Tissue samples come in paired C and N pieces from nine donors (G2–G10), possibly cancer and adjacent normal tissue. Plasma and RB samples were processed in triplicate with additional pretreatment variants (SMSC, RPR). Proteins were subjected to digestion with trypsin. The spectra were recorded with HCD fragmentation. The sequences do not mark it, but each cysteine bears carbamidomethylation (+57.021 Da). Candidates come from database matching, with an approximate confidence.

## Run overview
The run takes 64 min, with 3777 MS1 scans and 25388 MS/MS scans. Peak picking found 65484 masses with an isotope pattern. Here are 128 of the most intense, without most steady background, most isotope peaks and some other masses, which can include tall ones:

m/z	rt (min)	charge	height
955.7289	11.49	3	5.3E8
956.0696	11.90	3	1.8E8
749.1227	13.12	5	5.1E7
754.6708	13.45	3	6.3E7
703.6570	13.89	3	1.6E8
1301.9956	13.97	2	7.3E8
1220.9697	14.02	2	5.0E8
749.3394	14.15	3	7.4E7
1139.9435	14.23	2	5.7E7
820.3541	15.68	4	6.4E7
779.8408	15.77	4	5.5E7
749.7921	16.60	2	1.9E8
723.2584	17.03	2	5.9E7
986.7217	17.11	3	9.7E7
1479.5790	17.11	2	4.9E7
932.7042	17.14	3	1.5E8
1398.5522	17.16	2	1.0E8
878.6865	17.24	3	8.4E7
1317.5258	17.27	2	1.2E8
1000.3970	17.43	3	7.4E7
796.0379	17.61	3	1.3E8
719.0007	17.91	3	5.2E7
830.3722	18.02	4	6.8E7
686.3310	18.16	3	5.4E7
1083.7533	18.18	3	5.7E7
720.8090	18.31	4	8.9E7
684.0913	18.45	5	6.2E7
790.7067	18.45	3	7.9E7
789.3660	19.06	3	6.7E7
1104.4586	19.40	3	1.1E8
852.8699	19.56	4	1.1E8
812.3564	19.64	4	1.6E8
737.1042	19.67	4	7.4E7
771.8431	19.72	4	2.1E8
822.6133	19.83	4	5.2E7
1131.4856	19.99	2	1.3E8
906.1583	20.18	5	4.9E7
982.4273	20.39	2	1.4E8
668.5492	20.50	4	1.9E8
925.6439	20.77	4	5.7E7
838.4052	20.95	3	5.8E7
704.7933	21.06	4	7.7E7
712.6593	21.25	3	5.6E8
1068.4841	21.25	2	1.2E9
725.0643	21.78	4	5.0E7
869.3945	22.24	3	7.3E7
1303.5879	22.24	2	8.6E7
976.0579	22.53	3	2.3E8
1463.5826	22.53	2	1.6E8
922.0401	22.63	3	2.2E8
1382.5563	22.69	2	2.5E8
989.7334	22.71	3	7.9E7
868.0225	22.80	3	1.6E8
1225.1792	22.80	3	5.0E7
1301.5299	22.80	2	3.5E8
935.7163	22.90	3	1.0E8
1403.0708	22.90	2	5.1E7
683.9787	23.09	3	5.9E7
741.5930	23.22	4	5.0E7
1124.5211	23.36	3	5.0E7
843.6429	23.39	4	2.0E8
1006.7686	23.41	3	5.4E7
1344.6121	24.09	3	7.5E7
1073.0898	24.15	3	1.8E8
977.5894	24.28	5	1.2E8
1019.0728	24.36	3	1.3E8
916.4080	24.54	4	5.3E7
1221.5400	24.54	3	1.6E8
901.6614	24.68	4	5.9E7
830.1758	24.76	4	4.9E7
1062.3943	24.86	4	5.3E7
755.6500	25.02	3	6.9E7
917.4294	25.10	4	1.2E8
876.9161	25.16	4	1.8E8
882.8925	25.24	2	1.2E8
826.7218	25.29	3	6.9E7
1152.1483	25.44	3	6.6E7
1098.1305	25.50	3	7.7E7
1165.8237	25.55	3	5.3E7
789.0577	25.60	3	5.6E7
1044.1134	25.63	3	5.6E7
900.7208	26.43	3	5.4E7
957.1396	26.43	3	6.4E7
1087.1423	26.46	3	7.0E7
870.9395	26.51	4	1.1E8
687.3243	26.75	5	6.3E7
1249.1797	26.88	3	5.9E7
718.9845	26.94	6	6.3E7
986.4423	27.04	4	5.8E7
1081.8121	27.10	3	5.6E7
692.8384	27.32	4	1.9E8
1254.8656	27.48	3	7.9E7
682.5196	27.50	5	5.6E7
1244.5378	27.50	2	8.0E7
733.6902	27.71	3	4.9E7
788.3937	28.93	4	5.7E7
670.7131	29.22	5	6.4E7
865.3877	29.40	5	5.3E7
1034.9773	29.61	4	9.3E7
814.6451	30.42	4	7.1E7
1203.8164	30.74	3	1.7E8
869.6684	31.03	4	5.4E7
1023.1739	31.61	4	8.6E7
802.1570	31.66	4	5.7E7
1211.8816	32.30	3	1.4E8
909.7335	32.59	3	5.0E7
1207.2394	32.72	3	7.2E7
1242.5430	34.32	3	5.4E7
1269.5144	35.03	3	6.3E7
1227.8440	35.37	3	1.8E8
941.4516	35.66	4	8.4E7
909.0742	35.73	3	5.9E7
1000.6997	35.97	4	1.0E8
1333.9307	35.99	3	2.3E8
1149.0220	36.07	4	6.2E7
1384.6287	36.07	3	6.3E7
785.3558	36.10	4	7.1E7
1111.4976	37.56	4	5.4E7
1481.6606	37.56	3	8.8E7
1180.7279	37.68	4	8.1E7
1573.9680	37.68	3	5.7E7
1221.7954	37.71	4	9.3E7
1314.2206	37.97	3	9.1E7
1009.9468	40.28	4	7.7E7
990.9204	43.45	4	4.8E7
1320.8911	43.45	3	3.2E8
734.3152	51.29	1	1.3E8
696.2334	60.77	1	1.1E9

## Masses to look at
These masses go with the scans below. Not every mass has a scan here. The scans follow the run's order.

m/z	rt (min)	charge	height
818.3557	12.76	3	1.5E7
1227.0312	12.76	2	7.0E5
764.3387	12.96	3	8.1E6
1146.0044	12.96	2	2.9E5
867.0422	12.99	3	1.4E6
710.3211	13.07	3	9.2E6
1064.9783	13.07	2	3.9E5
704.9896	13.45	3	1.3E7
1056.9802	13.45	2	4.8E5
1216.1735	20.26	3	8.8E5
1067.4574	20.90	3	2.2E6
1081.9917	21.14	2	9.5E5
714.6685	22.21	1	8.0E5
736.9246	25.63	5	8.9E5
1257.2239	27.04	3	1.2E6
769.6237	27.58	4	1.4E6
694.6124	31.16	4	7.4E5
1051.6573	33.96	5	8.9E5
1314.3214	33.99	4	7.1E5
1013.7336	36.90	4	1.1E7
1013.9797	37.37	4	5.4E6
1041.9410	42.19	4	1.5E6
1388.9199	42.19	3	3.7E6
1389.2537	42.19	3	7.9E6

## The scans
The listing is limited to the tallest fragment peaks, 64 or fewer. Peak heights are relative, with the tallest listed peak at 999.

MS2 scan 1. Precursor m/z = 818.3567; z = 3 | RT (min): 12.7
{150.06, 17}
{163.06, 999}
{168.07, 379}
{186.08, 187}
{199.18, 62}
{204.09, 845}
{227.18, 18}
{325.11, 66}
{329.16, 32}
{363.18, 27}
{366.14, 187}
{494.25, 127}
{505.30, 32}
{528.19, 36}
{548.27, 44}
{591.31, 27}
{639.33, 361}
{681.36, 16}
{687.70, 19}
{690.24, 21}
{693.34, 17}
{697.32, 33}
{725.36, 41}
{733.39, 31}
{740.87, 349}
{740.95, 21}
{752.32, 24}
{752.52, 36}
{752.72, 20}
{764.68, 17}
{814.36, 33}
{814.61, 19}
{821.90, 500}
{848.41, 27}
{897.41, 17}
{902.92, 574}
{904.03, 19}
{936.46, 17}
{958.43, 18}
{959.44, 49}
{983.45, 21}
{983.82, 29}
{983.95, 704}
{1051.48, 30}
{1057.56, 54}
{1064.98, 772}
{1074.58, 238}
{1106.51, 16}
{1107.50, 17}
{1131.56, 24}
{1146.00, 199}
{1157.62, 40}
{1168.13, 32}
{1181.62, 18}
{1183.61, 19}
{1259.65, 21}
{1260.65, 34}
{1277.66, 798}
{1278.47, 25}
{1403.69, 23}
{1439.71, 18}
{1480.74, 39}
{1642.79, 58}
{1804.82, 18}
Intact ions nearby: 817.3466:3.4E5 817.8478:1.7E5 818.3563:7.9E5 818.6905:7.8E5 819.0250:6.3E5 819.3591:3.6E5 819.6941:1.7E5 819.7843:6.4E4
Annotation: 505.30 is y4; 733.39 is y6 +NN; 848.41 is y7 +D; 227.18 is b2 +LI; 681.36 is b6-NH3; 199.18 is a2; 168.07 is HexNAc-2H2O; 186.08 is HexNAc-H2O; 204.09 is HexNAc; 366.14 is HexHexNAc; 494.25 is Y2+++; 528.19 is Hex2HexNAc; 548.27 is Y3+++; 639.33 is Y1++; 740.87 is Y2++; 821.90 is Y3++; 902.92 is Y4++; 983.95 is Y5++; 1074.58 is Y0; 1277.66 is Y1; 1480.74 is Y2; 1642.79 is Y3; 1804.82 is Y4
Sequences that fit: {"LIDNN[Glycan:HexNAc2Hex6]KTEK": "strong, 90%"}

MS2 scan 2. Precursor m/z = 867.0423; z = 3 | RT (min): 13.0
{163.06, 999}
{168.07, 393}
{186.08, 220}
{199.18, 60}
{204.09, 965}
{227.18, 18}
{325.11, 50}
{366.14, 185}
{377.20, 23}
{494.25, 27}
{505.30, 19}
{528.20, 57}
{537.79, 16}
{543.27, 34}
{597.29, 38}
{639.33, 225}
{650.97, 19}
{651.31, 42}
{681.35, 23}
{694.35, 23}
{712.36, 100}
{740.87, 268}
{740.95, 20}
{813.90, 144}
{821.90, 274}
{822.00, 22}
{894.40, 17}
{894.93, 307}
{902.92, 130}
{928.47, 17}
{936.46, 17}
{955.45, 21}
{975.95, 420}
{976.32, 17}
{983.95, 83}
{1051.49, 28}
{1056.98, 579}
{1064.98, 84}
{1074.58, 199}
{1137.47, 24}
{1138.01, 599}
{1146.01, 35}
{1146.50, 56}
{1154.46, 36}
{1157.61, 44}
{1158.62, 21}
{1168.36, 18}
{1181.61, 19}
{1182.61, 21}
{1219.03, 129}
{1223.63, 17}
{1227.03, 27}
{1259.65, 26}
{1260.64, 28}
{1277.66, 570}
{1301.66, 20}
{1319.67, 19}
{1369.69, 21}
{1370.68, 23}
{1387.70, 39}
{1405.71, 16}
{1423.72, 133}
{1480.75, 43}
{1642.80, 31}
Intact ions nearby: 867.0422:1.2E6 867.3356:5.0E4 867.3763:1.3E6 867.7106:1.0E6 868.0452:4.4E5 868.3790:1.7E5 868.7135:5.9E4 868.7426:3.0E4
Annotation: 377.20 is y3 +TEK; 505.30 is y4 +K; 227.18 is b2 +LI; 928.47 is b8; 681.35 is b6-NH3; 199.18 is a2; 168.07 is HexNAc-2H2O; 186.08 is HexNAc-H2O; 204.09 is HexNAc; 366.14 is HexHexNAc; 494.25 is Y2+++; 528.20 is Hex2HexNAc; 537.79 is Y0++; 639.33 is Y1++; 712.36 is Y1+Fuc++; 740.87 is Y2++; 813.90 is Y2+Fuc++; 821.90 is Y3++; 902.92 is Y4++; 983.95 is Y5++; 1074.58 is Y0; 1277.66 is Y1; 1423.72 is Y1+Fuc; 1480.75 is Y2; 1642.80 is Y3
Sequences that fit: {"LIDNN[Glycan:HexNAc2Hex6Fuc1]KTEK": "strong, 90%"}

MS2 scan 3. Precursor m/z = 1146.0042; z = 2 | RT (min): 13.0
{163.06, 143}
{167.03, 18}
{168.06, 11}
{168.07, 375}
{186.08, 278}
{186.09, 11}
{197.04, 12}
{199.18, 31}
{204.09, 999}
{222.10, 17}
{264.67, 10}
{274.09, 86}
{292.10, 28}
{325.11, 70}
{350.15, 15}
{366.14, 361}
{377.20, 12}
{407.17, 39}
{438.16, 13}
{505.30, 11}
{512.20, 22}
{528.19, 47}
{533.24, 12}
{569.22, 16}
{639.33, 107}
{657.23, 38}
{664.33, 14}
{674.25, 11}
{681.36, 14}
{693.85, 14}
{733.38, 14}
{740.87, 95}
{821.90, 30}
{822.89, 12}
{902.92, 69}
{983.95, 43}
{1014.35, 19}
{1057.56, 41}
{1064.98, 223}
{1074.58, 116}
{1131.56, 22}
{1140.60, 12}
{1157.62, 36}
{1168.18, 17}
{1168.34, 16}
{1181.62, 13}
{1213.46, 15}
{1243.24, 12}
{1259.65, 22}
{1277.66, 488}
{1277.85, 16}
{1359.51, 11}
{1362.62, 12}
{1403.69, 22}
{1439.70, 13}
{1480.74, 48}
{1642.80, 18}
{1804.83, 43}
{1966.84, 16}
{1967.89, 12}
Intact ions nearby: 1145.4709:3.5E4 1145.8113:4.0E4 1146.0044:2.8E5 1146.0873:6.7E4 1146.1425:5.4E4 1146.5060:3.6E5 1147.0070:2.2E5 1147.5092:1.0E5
Annotation: 377.20 is y3 +TEK; 505.30 is y4 +K; 733.38 is y6 +NN; 681.36 is b6-NH3; 199.18 is a2; 168.07 is HexNAc-2H2O; 186.08 is HexNAc-H2O; 204.09 is HexNAc; 366.14 is HexHexNAc; 528.19 is Hex2HexNAc; 639.33 is Y1++; 740.87 is Y2++; 821.90 is Y3++; 902.92 is Y4++; 983.95 is Y5++; 1074.58 is Y0; 1277.66 is Y1; 1480.74 is Y2; 1642.80 is Y3; 1804.83 is Y4
Sequences that fit: {"LIDNNKTEK, glycosylated (about 1216 Da of glycan, composition uncertain)": "strong, 90%"}

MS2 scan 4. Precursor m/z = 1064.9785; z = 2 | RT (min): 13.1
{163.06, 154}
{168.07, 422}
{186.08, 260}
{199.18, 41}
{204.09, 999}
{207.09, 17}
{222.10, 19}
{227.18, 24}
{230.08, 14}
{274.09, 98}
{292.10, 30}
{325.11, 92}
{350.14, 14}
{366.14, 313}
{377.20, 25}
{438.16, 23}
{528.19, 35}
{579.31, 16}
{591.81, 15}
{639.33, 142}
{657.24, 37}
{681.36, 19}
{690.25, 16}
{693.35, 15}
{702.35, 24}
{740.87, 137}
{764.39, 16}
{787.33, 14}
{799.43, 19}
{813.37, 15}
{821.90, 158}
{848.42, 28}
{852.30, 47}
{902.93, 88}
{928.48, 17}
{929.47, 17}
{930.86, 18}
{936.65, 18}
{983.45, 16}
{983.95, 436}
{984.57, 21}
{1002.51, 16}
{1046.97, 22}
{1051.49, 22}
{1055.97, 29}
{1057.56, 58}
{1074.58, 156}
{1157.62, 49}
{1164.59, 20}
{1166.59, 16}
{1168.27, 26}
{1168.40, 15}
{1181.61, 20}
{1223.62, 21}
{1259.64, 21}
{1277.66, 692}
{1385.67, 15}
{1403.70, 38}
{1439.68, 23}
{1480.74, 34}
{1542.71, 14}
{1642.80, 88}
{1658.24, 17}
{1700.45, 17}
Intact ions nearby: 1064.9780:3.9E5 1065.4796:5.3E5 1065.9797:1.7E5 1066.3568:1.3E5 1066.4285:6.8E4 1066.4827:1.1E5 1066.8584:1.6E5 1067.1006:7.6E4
Annotation: 377.20 is y3 +TEK; 848.42 is y7; 227.18 is b2 +LI; 799.43 is b7; 928.48 is b8 +E; 681.36 is b6-NH3; 199.18 is a2; 168.07 is HexNAc-2H2O; 186.08 is HexNAc-H2O; 204.09 is HexNAc; 366.14 is HexHexNAc; 528.19 is Hex2HexNAc; 639.33 is Y1++; 740.87 is Y2++; 821.90 is Y3++; 902.93 is Y4++; 983.95 is Y5++; 1074.58 is Y0; 1277.66 is Y1; 1480.74 is Y2; 1642.80 is Y3; 230.08 is int(DN)
Sequences that fit: {"LIDNNKTEK with an N-glycan of about 1054 Da, composition not settled": "strong, 90%"}

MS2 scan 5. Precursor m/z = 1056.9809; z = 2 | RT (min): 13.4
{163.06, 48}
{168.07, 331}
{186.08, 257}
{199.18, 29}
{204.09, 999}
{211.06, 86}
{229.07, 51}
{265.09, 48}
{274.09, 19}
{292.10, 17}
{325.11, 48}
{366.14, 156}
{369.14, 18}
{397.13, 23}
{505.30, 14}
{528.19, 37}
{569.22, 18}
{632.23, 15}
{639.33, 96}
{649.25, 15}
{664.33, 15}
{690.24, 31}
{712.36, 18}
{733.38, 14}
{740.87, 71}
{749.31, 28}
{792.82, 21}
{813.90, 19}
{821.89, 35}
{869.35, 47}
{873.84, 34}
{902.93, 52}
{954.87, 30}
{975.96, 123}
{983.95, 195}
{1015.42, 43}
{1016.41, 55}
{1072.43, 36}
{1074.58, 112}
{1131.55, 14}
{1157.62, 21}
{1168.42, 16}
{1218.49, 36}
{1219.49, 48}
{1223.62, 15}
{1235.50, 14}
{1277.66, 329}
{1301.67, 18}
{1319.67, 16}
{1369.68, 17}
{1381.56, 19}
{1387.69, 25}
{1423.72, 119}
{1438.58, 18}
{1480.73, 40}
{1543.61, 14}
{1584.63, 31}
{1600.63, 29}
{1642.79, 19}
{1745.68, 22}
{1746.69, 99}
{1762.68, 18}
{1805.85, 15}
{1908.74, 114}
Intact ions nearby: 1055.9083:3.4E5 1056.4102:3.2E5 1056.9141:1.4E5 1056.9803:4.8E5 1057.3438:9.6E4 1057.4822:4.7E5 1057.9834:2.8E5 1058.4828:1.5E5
Annotation: 505.30 is y4; 733.38 is y6 +NN; 199.18 is a2; 168.07 is HexNAc-2H2O; 186.08 is HexNAc-H2O; 204.09 is HexNAc; 366.14 is HexHexNAc; 528.19 is Hex2HexNAc; 639.33 is Y1++; 712.36 is Y1+Fuc++; 740.87 is Y2++; 813.90 is Y2+Fuc++; 821.89 is Y3++; 902.93 is Y4++; 983.95 is Y5++; 1074.58 is Y0; 1277.66 is Y1; 1423.72 is Y1+Fuc; 1480.73 is Y2; 1642.79 is Y3
Sequences that fit: {"LIDNNKTEK plus an N-glycan near 1038 Da; its composition is open": "strong, 90%"}

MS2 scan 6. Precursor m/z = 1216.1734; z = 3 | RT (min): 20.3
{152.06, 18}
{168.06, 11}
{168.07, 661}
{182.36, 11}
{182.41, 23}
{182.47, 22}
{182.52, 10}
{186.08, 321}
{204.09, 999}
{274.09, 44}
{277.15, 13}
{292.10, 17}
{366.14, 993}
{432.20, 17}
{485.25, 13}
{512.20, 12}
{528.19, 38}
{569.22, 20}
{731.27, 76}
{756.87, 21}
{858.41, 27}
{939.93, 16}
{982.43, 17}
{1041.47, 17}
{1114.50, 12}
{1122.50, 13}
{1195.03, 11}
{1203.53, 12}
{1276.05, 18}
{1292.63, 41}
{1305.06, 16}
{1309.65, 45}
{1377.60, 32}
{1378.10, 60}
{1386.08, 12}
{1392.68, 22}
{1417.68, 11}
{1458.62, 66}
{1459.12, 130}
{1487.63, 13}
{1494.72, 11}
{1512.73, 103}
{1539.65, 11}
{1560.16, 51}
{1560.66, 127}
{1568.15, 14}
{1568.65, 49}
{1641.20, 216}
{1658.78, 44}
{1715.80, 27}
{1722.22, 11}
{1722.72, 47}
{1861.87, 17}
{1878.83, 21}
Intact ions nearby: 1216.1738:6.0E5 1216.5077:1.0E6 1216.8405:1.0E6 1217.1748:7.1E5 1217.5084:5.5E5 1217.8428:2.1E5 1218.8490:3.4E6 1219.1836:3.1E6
Annotation: 485.25 is y4; 277.15 is b2 +YL; 168.07 is HexNAc-2H2O; 186.08 is HexNAc-H2O; 204.09 is HexNAc; 366.14 is HexHexNAc; 512.20 is HexHexNAcFuc; 528.19 is Hex2HexNAc; 756.87 is Y1++; 858.41 is Y2++; 1309.65 is Y0; 1512.73 is Y1; 1658.78 is Y1+Fuc; 1715.80 is Y2; 1861.87 is Y2+Fuc
Sequences that fit: {"YLYLASNHSNK carrying about 2337 Da of N-glycan of unsettled composition": "strong, 90%"}

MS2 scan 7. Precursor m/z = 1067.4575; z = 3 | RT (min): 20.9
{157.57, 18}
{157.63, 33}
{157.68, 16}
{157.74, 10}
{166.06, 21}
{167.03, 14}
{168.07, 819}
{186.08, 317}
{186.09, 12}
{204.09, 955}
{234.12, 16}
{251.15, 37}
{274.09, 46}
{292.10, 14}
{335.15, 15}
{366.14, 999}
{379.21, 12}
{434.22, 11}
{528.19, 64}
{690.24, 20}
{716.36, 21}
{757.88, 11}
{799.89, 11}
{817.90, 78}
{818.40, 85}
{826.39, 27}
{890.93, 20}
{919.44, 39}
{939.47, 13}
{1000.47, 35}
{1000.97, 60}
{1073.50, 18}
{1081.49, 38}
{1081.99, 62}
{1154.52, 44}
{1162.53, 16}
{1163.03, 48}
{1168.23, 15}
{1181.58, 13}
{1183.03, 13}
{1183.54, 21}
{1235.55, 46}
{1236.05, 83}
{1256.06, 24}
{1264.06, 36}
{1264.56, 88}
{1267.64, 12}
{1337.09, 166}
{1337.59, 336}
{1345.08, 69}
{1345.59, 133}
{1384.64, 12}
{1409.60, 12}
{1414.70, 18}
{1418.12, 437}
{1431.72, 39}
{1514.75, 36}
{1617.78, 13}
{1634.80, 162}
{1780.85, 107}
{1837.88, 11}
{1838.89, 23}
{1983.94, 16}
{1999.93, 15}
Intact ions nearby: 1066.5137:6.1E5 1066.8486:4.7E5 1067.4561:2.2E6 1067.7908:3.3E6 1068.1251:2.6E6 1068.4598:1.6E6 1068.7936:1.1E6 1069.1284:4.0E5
Annotation: 335.15 is y2 +CR; 434.22 is y3 +V; 826.39 is y6 +TYQ; 939.47 is y7 +I; 1181.58 is y9 +QN; 251.15 is b2 +IH; 379.21 is b3 +Q; 168.07 is HexNAc-2H2O; 186.08 is HexNAc-H2O; 204.09 is HexNAc; 366.14 is HexHexNAc; 528.19 is Hex2HexNAc; 716.36 is Y0++; 817.90 is Y1++; 890.93 is Y1+Fuc++; 919.44 is Y2++; 1000.47 is Y3++; 1081.49 is Y4++; 1162.53 is Y5++; 1431.72 is Y0; 1634.80 is Y1; 1780.85 is Y1+Fuc; 1837.88 is Y2; 1983.94 is Y2+Fuc; 1999.93 is Y3; 818.40 is Y1++ isotope; 1000.97 is Y3++ isotope; 1081.99 is Y4++ isotope; 1838.89 is Y2 isotope
Sequences that fit: {"IHQNITYQVCR carrying about 1769 Da of N-glycan of unsettled composition": "strong, 90%"}

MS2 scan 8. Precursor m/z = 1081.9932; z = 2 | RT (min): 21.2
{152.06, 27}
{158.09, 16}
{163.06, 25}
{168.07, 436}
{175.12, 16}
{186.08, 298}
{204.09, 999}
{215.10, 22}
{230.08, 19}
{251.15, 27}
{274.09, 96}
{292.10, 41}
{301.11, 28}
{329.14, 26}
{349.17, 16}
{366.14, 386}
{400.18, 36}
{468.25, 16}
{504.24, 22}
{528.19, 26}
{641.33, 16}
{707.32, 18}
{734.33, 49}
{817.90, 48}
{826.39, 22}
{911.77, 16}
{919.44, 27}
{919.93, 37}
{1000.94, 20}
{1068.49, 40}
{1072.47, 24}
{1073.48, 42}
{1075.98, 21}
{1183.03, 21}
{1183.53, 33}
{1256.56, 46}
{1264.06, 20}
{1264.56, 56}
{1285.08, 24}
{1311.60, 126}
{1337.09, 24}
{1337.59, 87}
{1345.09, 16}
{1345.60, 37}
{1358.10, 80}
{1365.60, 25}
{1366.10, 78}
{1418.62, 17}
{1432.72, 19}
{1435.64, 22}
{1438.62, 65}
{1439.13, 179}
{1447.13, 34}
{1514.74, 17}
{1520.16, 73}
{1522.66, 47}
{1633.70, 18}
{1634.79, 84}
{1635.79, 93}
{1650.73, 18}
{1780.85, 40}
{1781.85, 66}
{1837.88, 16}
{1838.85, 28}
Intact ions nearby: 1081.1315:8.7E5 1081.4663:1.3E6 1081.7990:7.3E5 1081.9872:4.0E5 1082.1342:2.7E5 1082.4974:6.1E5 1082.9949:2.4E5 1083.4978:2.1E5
Annotation: 175.12 is y1 +R; 826.39 is y6; 251.15 is b2 +IH; 158.09 is y1-NH3; 168.07 is HexNAc-2H2O; 186.08 is HexNAc-H2O; 204.09 is HexNAc; 366.14 is HexHexNAc; 528.19 is Hex2HexNAc; 817.90 is Y1++; 919.44 is Y2++; 1634.79 is Y1; 1837.88 is Y2; 1635.79 is Y1 isotope
Sequences that fit: {"IHQNITYQVCR plus an N-glycan near 730 Da; its composition is open, taking the precursor as the M+1 isotope peak": "strong, 90%"}

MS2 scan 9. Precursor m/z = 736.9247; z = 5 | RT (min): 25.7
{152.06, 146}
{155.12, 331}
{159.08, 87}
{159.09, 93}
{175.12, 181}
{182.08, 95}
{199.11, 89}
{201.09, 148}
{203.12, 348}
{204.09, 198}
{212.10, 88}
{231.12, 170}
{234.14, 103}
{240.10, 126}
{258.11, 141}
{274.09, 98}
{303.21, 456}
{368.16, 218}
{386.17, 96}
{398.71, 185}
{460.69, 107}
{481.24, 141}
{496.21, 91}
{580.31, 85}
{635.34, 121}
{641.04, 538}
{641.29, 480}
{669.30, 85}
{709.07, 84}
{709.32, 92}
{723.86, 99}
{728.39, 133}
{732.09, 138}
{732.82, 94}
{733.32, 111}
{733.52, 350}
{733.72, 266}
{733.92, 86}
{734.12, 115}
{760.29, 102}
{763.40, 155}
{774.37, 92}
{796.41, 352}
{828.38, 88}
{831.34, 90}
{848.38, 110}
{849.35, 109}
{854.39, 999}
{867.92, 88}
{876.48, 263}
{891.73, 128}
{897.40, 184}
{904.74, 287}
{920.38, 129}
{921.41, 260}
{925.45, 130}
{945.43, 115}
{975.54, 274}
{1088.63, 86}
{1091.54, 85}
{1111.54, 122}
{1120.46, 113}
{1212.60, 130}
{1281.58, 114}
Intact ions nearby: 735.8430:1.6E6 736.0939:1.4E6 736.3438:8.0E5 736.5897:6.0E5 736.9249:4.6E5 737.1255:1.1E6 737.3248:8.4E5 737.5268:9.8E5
Annotation: 175.12 is y1 +R; 303.21 is y2 +K; 796.41 is y7; 398.71 is y7++; 925.45 is y8 +E; 1111.54 is y10 +SV; 1212.60 is y11 +T; 723.86 is y13++ +PH; 854.39 is y22+++; 897.40 is y23+++ +E; 849.35 is b9; 920.38 is b10 +A; 1120.46 is b12 +AE; 760.29 is b8-H2O; 831.34 is b9-H2O; 733.32 is parent-H2O^5; 733.52 is parent-NH3^5; 159.09 is imm W; 733.72 is parent-NH3^5 isotope; 733.92 is parent-NH3^5 2nd isotope; 734.12 is parent-NH3^5 3rd isotope
Sequences that fit: {"MGTESQGSAAAEPEDDSFHWTPHTSVEPGHSDKR": "strong, 90%"}

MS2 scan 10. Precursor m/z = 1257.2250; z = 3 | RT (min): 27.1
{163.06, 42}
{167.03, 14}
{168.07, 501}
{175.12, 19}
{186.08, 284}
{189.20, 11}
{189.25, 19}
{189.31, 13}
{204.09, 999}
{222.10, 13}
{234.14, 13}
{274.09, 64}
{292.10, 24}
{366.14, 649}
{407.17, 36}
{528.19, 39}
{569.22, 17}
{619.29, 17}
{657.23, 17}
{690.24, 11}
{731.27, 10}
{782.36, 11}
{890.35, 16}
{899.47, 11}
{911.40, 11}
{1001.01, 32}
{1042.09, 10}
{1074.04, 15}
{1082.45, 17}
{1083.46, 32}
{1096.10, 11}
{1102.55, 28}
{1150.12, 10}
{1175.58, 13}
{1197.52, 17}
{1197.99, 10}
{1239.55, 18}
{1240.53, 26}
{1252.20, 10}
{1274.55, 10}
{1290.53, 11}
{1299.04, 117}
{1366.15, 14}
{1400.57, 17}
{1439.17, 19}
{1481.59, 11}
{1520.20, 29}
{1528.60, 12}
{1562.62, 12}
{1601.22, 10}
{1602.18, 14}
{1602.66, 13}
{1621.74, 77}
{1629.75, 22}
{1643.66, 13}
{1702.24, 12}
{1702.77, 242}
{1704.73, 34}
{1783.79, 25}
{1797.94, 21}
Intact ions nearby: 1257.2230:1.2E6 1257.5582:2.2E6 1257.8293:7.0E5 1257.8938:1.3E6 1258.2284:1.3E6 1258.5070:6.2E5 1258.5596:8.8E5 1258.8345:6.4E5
Annotation: none
Sequences that fit: no reliable match

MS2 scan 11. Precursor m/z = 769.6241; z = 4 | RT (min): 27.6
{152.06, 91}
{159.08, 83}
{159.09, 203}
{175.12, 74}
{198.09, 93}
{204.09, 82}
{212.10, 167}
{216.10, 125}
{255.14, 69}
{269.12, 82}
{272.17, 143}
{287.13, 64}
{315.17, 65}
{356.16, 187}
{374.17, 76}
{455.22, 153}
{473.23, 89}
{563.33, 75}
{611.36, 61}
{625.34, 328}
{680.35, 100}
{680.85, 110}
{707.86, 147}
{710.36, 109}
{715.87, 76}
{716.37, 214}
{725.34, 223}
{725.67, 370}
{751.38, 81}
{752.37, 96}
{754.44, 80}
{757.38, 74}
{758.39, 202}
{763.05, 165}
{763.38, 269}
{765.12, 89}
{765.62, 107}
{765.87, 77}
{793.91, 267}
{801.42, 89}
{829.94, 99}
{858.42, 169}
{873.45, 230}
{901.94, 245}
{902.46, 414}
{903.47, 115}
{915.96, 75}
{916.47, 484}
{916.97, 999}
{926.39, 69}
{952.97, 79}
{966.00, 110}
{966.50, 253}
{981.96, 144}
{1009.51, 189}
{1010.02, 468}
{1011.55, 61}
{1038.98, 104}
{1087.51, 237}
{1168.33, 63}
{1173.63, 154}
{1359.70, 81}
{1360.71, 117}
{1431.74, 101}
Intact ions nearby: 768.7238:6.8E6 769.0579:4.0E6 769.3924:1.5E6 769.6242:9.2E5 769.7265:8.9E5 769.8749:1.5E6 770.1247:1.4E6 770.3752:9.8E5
Annotation: 175.12 is y1 +R; 272.17 is y2 +P; 563.33 is y10++; 707.86 is y12++ +CE; 758.39 is y13++ +T; 793.91 is y14++ +A; 858.42 is y15++ +E; 901.94 is y16++ +S; 981.96 is y17++ +C; 1038.98 is y18++ +N; 1087.51 is y19++ +P; 725.34 is y19+++; 801.42 is b7; 255.14 is y2-NH3; 611.36 is y5-NH3; 765.12 is parent-H2O++++; 315.17 is int(KGE); 159.09 is imm W; 725.67 is y19+++ isotope
Sequences that fit: {"KKGETWATPNCSEATCEGNNVISLRPR": "strong, 90%"}
Likely interfering peptide: ASQSVSSNLAWYQQKPGQAPR (3+, m/z 768.39): 159.08 is b2; 287.13 is b3; 374.17 is b4; 473.23 is b5; 625.34 is y6

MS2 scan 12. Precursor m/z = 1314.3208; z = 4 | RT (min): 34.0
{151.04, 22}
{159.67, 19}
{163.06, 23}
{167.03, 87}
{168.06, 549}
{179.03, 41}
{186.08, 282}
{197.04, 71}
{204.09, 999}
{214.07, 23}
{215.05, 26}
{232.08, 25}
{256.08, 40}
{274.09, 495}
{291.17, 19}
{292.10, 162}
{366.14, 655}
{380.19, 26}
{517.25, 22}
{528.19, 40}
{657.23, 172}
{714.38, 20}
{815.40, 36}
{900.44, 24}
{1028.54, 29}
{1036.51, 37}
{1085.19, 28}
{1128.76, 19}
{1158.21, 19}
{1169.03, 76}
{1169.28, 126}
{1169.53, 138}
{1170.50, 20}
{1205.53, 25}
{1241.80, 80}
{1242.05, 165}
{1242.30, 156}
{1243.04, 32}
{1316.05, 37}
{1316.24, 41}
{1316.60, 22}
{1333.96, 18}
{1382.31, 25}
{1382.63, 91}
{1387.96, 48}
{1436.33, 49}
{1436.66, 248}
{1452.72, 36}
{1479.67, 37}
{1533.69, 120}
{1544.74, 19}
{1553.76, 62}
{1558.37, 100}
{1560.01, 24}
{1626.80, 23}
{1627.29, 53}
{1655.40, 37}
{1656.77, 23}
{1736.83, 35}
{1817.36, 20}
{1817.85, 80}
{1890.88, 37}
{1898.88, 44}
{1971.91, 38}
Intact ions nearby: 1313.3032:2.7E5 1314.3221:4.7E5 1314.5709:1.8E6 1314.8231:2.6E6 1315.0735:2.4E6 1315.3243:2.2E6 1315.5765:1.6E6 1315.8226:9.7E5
Annotation: 291.17 is y3 +GSK; 714.38 is y6 +FYI; 900.44 is y8 +GE; 1028.54 is y9 +K; 380.19 is b3 +ELH; 517.25 is b4 +H; 168.06 is HexNAc-2H2O; 186.08 is HexNAc-H2O; 204.09 is HexNAc; 274.09 is NeuAc-H2O; 292.10 is NeuAc; 366.14 is HexHexNAc; 528.19 is Hex2HexNAc; 657.23 is HexHexNAcNeuAc; 1553.76 is Y1++; 1626.80 is Y1+Fuc++; 1817.36 is Y4++; 1627.29 is Y1+Fuc++ isotope; 1817.85 is Y4++ isotope
Sequences that fit: {"ELHHLQEQN[Glycan:HexNAc4Hex5Fuc1NeuAc2]VSNAFLDKGEFYIGSK": "strong, 90%"}

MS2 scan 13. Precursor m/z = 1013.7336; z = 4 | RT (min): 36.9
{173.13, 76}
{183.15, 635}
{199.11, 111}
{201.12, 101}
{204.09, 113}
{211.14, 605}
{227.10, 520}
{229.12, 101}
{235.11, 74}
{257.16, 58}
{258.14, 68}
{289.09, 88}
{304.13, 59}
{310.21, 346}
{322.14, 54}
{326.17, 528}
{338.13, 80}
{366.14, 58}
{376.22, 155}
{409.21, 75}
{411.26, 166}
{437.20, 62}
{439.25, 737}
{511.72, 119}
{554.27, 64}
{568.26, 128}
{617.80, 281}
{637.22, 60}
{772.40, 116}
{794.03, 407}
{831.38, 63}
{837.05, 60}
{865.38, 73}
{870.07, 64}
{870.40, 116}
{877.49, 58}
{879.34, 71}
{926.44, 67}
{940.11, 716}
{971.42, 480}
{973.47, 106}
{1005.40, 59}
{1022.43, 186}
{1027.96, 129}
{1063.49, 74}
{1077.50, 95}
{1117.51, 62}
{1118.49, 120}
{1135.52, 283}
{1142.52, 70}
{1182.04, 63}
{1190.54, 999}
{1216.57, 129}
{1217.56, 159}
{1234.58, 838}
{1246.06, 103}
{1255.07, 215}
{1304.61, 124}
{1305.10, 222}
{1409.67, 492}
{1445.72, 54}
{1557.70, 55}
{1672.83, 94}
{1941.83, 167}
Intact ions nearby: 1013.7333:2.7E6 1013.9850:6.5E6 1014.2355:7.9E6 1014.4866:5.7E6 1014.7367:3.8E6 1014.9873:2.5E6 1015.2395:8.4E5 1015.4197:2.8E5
Annotation: 1304.61 is y21++; 870.07 is y21+++; 1409.67 is y23++ +PL; 940.11 is y23+++; 1135.52 is b11; 568.26 is b11++; 1234.58 is b12 +V; 617.80 is b12++; 1305.10 is b23++; 870.40 is b23+++; 1117.51 is b11-H2O; 1118.49 is b11-NH3; 1216.57 is b12-H2O; 1217.56 is b12-NH3; 310.21 is int(VPL)
Sequences that fit: {"ADINAVNEHGNVPLHYACFWGQDQVAESGQRRWAR": "weak, 60%"}

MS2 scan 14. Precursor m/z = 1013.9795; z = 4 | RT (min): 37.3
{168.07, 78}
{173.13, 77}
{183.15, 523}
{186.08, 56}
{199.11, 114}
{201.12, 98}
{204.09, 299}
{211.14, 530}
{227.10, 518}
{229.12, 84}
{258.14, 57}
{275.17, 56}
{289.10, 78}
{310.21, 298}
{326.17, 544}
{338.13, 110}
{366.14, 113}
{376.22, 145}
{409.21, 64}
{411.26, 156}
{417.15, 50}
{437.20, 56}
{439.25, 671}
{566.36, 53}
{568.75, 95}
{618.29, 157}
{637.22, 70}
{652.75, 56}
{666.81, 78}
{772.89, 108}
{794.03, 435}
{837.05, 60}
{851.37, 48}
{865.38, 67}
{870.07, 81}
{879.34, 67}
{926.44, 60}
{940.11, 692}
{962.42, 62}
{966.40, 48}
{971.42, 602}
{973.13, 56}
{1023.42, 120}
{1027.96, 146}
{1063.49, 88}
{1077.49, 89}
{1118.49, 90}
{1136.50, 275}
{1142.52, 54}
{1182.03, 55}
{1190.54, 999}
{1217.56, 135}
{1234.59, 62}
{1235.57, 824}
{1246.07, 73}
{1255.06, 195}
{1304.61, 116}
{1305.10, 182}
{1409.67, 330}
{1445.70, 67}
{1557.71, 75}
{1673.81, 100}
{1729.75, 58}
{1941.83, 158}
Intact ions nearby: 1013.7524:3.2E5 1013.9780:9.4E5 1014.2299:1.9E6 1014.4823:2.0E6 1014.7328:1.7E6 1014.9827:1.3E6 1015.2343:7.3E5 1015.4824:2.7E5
Annotation: 1304.61 is y21++; 870.07 is y21+++; 1409.67 is y23++ +PL; 940.11 is y23+++; 973.13 is y24+++ +V; 1136.50 is b11; 568.75 is b11++; 1235.57 is b12 +V; 618.29 is b12++; 666.81 is b13++ +P; 1445.70 is b14 +L; 1118.49 is b11-H2O; 1217.56 is b12-H2O; 310.21 is int(VPL)
Sequences that fit: {"ADINAVNEHGN[Deamidated]VPLHYACFWGQDQVAESGQRRWAR": "very weak, 25%", "ADIN[Deamidated]AVNEHGNVPLHYACFWGQDQVAESGQRRWAR": "very weak, 15%", "ADINAVN[Deamidated]EHGNVPLHYACFWGQDQVAESGQRRWAR": "very weak, 15%"}
The fragments leave the site open.

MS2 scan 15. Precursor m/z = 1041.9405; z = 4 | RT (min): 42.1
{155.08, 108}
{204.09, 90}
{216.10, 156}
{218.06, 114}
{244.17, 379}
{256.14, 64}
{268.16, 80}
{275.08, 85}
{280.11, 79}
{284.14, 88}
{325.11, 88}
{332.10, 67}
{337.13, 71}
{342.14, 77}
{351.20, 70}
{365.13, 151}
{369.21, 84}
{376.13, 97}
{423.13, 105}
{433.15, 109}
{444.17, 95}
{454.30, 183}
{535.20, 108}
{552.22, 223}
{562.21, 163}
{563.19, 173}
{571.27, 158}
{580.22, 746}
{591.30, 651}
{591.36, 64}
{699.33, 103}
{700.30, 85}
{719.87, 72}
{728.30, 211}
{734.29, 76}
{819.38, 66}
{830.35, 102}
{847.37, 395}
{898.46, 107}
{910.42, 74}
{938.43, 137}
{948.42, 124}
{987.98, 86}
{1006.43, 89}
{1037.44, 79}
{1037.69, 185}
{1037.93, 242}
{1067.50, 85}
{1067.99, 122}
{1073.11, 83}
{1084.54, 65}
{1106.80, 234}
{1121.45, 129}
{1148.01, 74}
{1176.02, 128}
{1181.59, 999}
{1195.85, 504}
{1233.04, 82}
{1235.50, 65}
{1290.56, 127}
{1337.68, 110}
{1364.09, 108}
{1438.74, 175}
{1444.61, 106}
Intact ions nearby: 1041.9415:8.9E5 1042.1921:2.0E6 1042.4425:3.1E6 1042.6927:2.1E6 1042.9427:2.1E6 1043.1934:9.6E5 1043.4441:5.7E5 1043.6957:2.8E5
Annotation: 244.17 is y2 +PK; 454.30 is y4 +PL; 591.36 is y5 +H; 898.46 is y7 +CF; 1084.54 is y8 +W; 1181.59 is y9 +P; 591.30 is y9++; 1337.68 is y11 +GV; 719.87 is y12++ +T; 1067.50 is y18++; 1176.02 is y20++ +GC; 1233.04 is y21++ +N; 1290.56 is y22++ +D; 1364.09 is y23++ +F; 1073.11 is y27+++; 1106.80 is y28+++ +T; 1195.85 is y31+++ +PGI; 216.10 is b2 +TN; 376.13 is b3 +C; 433.15 is b4 +G; 580.22 is b5 +F; 734.29 is b7 +PG; 847.37 is b8 +I; 948.42 is b9 +T; 562.21 is b5-H2O; 563.19 is b5-NH3; 830.35 is b8-NH3; 552.22 is a5; 819.38 is a8; 1037.44 is parent-H2O++++; 1037.69 is parent-NH3++++; 155.08 is int(PG); 218.06 is int(CG); 256.14 is int(PW-CO); 268.16 is int(PGI); 275.08 is int(NC); 284.14 is int(PW); 332.10 is int(NCG); 365.13 is int(CGF); 369.21 is int(PGIT); 423.13 is int(CFD); 444.17 is int(PWC); 571.27 is int(PGITSD); 728.30 is int(PWCFH); 1037.93 is parent-NH3++++ isotope
Sequences that fit: {"TNCGFPGITSDQCFDNGCCFDSSVTGVPWCFHPLPK": "very strong, 99%"}

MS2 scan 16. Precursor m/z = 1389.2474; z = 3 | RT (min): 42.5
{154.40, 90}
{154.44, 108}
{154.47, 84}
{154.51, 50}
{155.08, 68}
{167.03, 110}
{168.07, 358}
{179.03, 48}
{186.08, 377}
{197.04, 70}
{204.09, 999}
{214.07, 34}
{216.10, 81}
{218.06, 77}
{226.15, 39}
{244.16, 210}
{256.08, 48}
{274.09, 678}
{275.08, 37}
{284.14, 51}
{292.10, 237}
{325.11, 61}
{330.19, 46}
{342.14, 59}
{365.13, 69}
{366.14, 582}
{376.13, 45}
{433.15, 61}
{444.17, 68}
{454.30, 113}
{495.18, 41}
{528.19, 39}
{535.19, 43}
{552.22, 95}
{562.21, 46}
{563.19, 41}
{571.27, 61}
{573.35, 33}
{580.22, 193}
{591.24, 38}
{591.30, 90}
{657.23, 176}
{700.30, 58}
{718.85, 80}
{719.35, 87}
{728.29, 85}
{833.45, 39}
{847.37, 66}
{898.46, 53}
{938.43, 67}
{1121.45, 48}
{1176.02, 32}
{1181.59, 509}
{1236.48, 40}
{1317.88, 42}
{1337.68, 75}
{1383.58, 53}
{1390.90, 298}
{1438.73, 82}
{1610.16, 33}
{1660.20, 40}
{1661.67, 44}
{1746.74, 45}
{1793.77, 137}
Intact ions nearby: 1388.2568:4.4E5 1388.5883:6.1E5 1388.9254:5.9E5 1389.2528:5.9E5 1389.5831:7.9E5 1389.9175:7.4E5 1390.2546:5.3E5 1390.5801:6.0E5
Against scan 15, this peptide measures about 0.99 Da heavier. Shared peaks include scan 15's b8, y2, y4, y7, y9, y9++, y11 and y20++.
Annotation: 244.16 is y2 +PK; 454.30 is y4 +PL; 898.46 is y7 +CFH; 1181.59 is y9 +PW; 591.30 is y9++; 1337.68 is y11 +GV; 1438.73 is y12 +T; 1176.02 is y20++; 1793.77 is y31++; 216.10 is b2 +TN; 376.13 is b3 +C; 433.15 is b4 +G; 580.22 is b5 +F; 847.37 is b8 +PGI; 226.15 is y2-H2O; 562.21 is b5-H2O; 563.19 is b5-NH3; 552.22 is a5; 365.13 is int(CGF); 444.17 is int(PWC); 571.27 is int(PGITSD); 591.24 is int(PWCF); 728.29 is int(PWCFH)
Sequences that fit: {"TNCGFPGITSDQCFDN[Deamidated]GCCFDSSVTGVPWCFHPLPK": "moderate, 80%"}

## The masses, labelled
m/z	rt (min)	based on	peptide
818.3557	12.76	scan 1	LIDNN[Glycan:HexNAc2Hex6]KTEK
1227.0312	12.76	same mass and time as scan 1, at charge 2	LIDNN[Glycan:HexNAc2Hex6]KTEK
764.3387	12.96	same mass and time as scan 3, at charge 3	LIDNNKTEK plus an N-glycan near 1216 Da; its composition is open
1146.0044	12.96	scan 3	LIDNNKTEK, glycosylated (about 1216 Da of glycan, composition uncertain)
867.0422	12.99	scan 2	LIDNN[Glycan:HexNAc2Hex6Fuc1]KTEK
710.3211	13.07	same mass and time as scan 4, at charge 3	LIDNNKTEK, glycosylated (about 1054 Da of glycan, composition uncertain)
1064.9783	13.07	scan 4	LIDNNKTEK carrying about 1054 Da of N-glycan of unsettled composition
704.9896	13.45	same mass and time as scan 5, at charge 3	LIDNNKTEK carrying about 1038 Da of N-glycan of unsettled composition
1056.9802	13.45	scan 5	LIDNNKTEK carrying about 1038 Da of N-glycan of unsettled composition
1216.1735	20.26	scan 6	YLYLASNHSNK with an N-glycan of about 2337 Da, composition not settled
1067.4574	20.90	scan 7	IHQNITYQVCR with an N-glycan of about 1769 Da, composition not settled
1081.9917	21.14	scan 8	IHQNITYQVCR, glycosylated (about 730 Da of glycan, composition uncertain), taking the precursor as the M+1 isotope peak
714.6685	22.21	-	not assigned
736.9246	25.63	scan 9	MGTESQGSAAAEPEDDSFHWTPHTSVEPGHSDKR
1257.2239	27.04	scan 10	not assigned
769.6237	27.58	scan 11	KKGETWATPNCSEATCEGNNVISLRPR
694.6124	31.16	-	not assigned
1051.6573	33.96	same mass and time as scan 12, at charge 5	ELHHLQEQN[Glycan:HexNAc4Hex5Fuc1NeuAc2]VSNAFLDKGEFYIGSK
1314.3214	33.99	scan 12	ELHHLQEQN[Glycan:HexNAc4Hex5Fuc1NeuAc2]VSNAFLDKGEFYIGSK
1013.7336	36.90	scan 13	ADINAVNEHGNVPLHYACFWGQDQVAESGQRRWAR (uncertain)
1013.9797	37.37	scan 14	ADINAVNEHGN[Deamidated]VPLHYACFWGQDQVAESGQRRWAR (only a guess)
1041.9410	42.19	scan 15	TNCGFPGITSDQCFDNGCCFDSSVTGVPWCFHPLPK
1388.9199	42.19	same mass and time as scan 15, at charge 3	TNCGFPGITSDQCFDNGCCFDSSVTGVPWCFHPLPK
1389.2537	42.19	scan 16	TNCGFPGITSDQCFDN[Deamidated]GCCFDSSVTGVPWCFHPLPK (uncertain)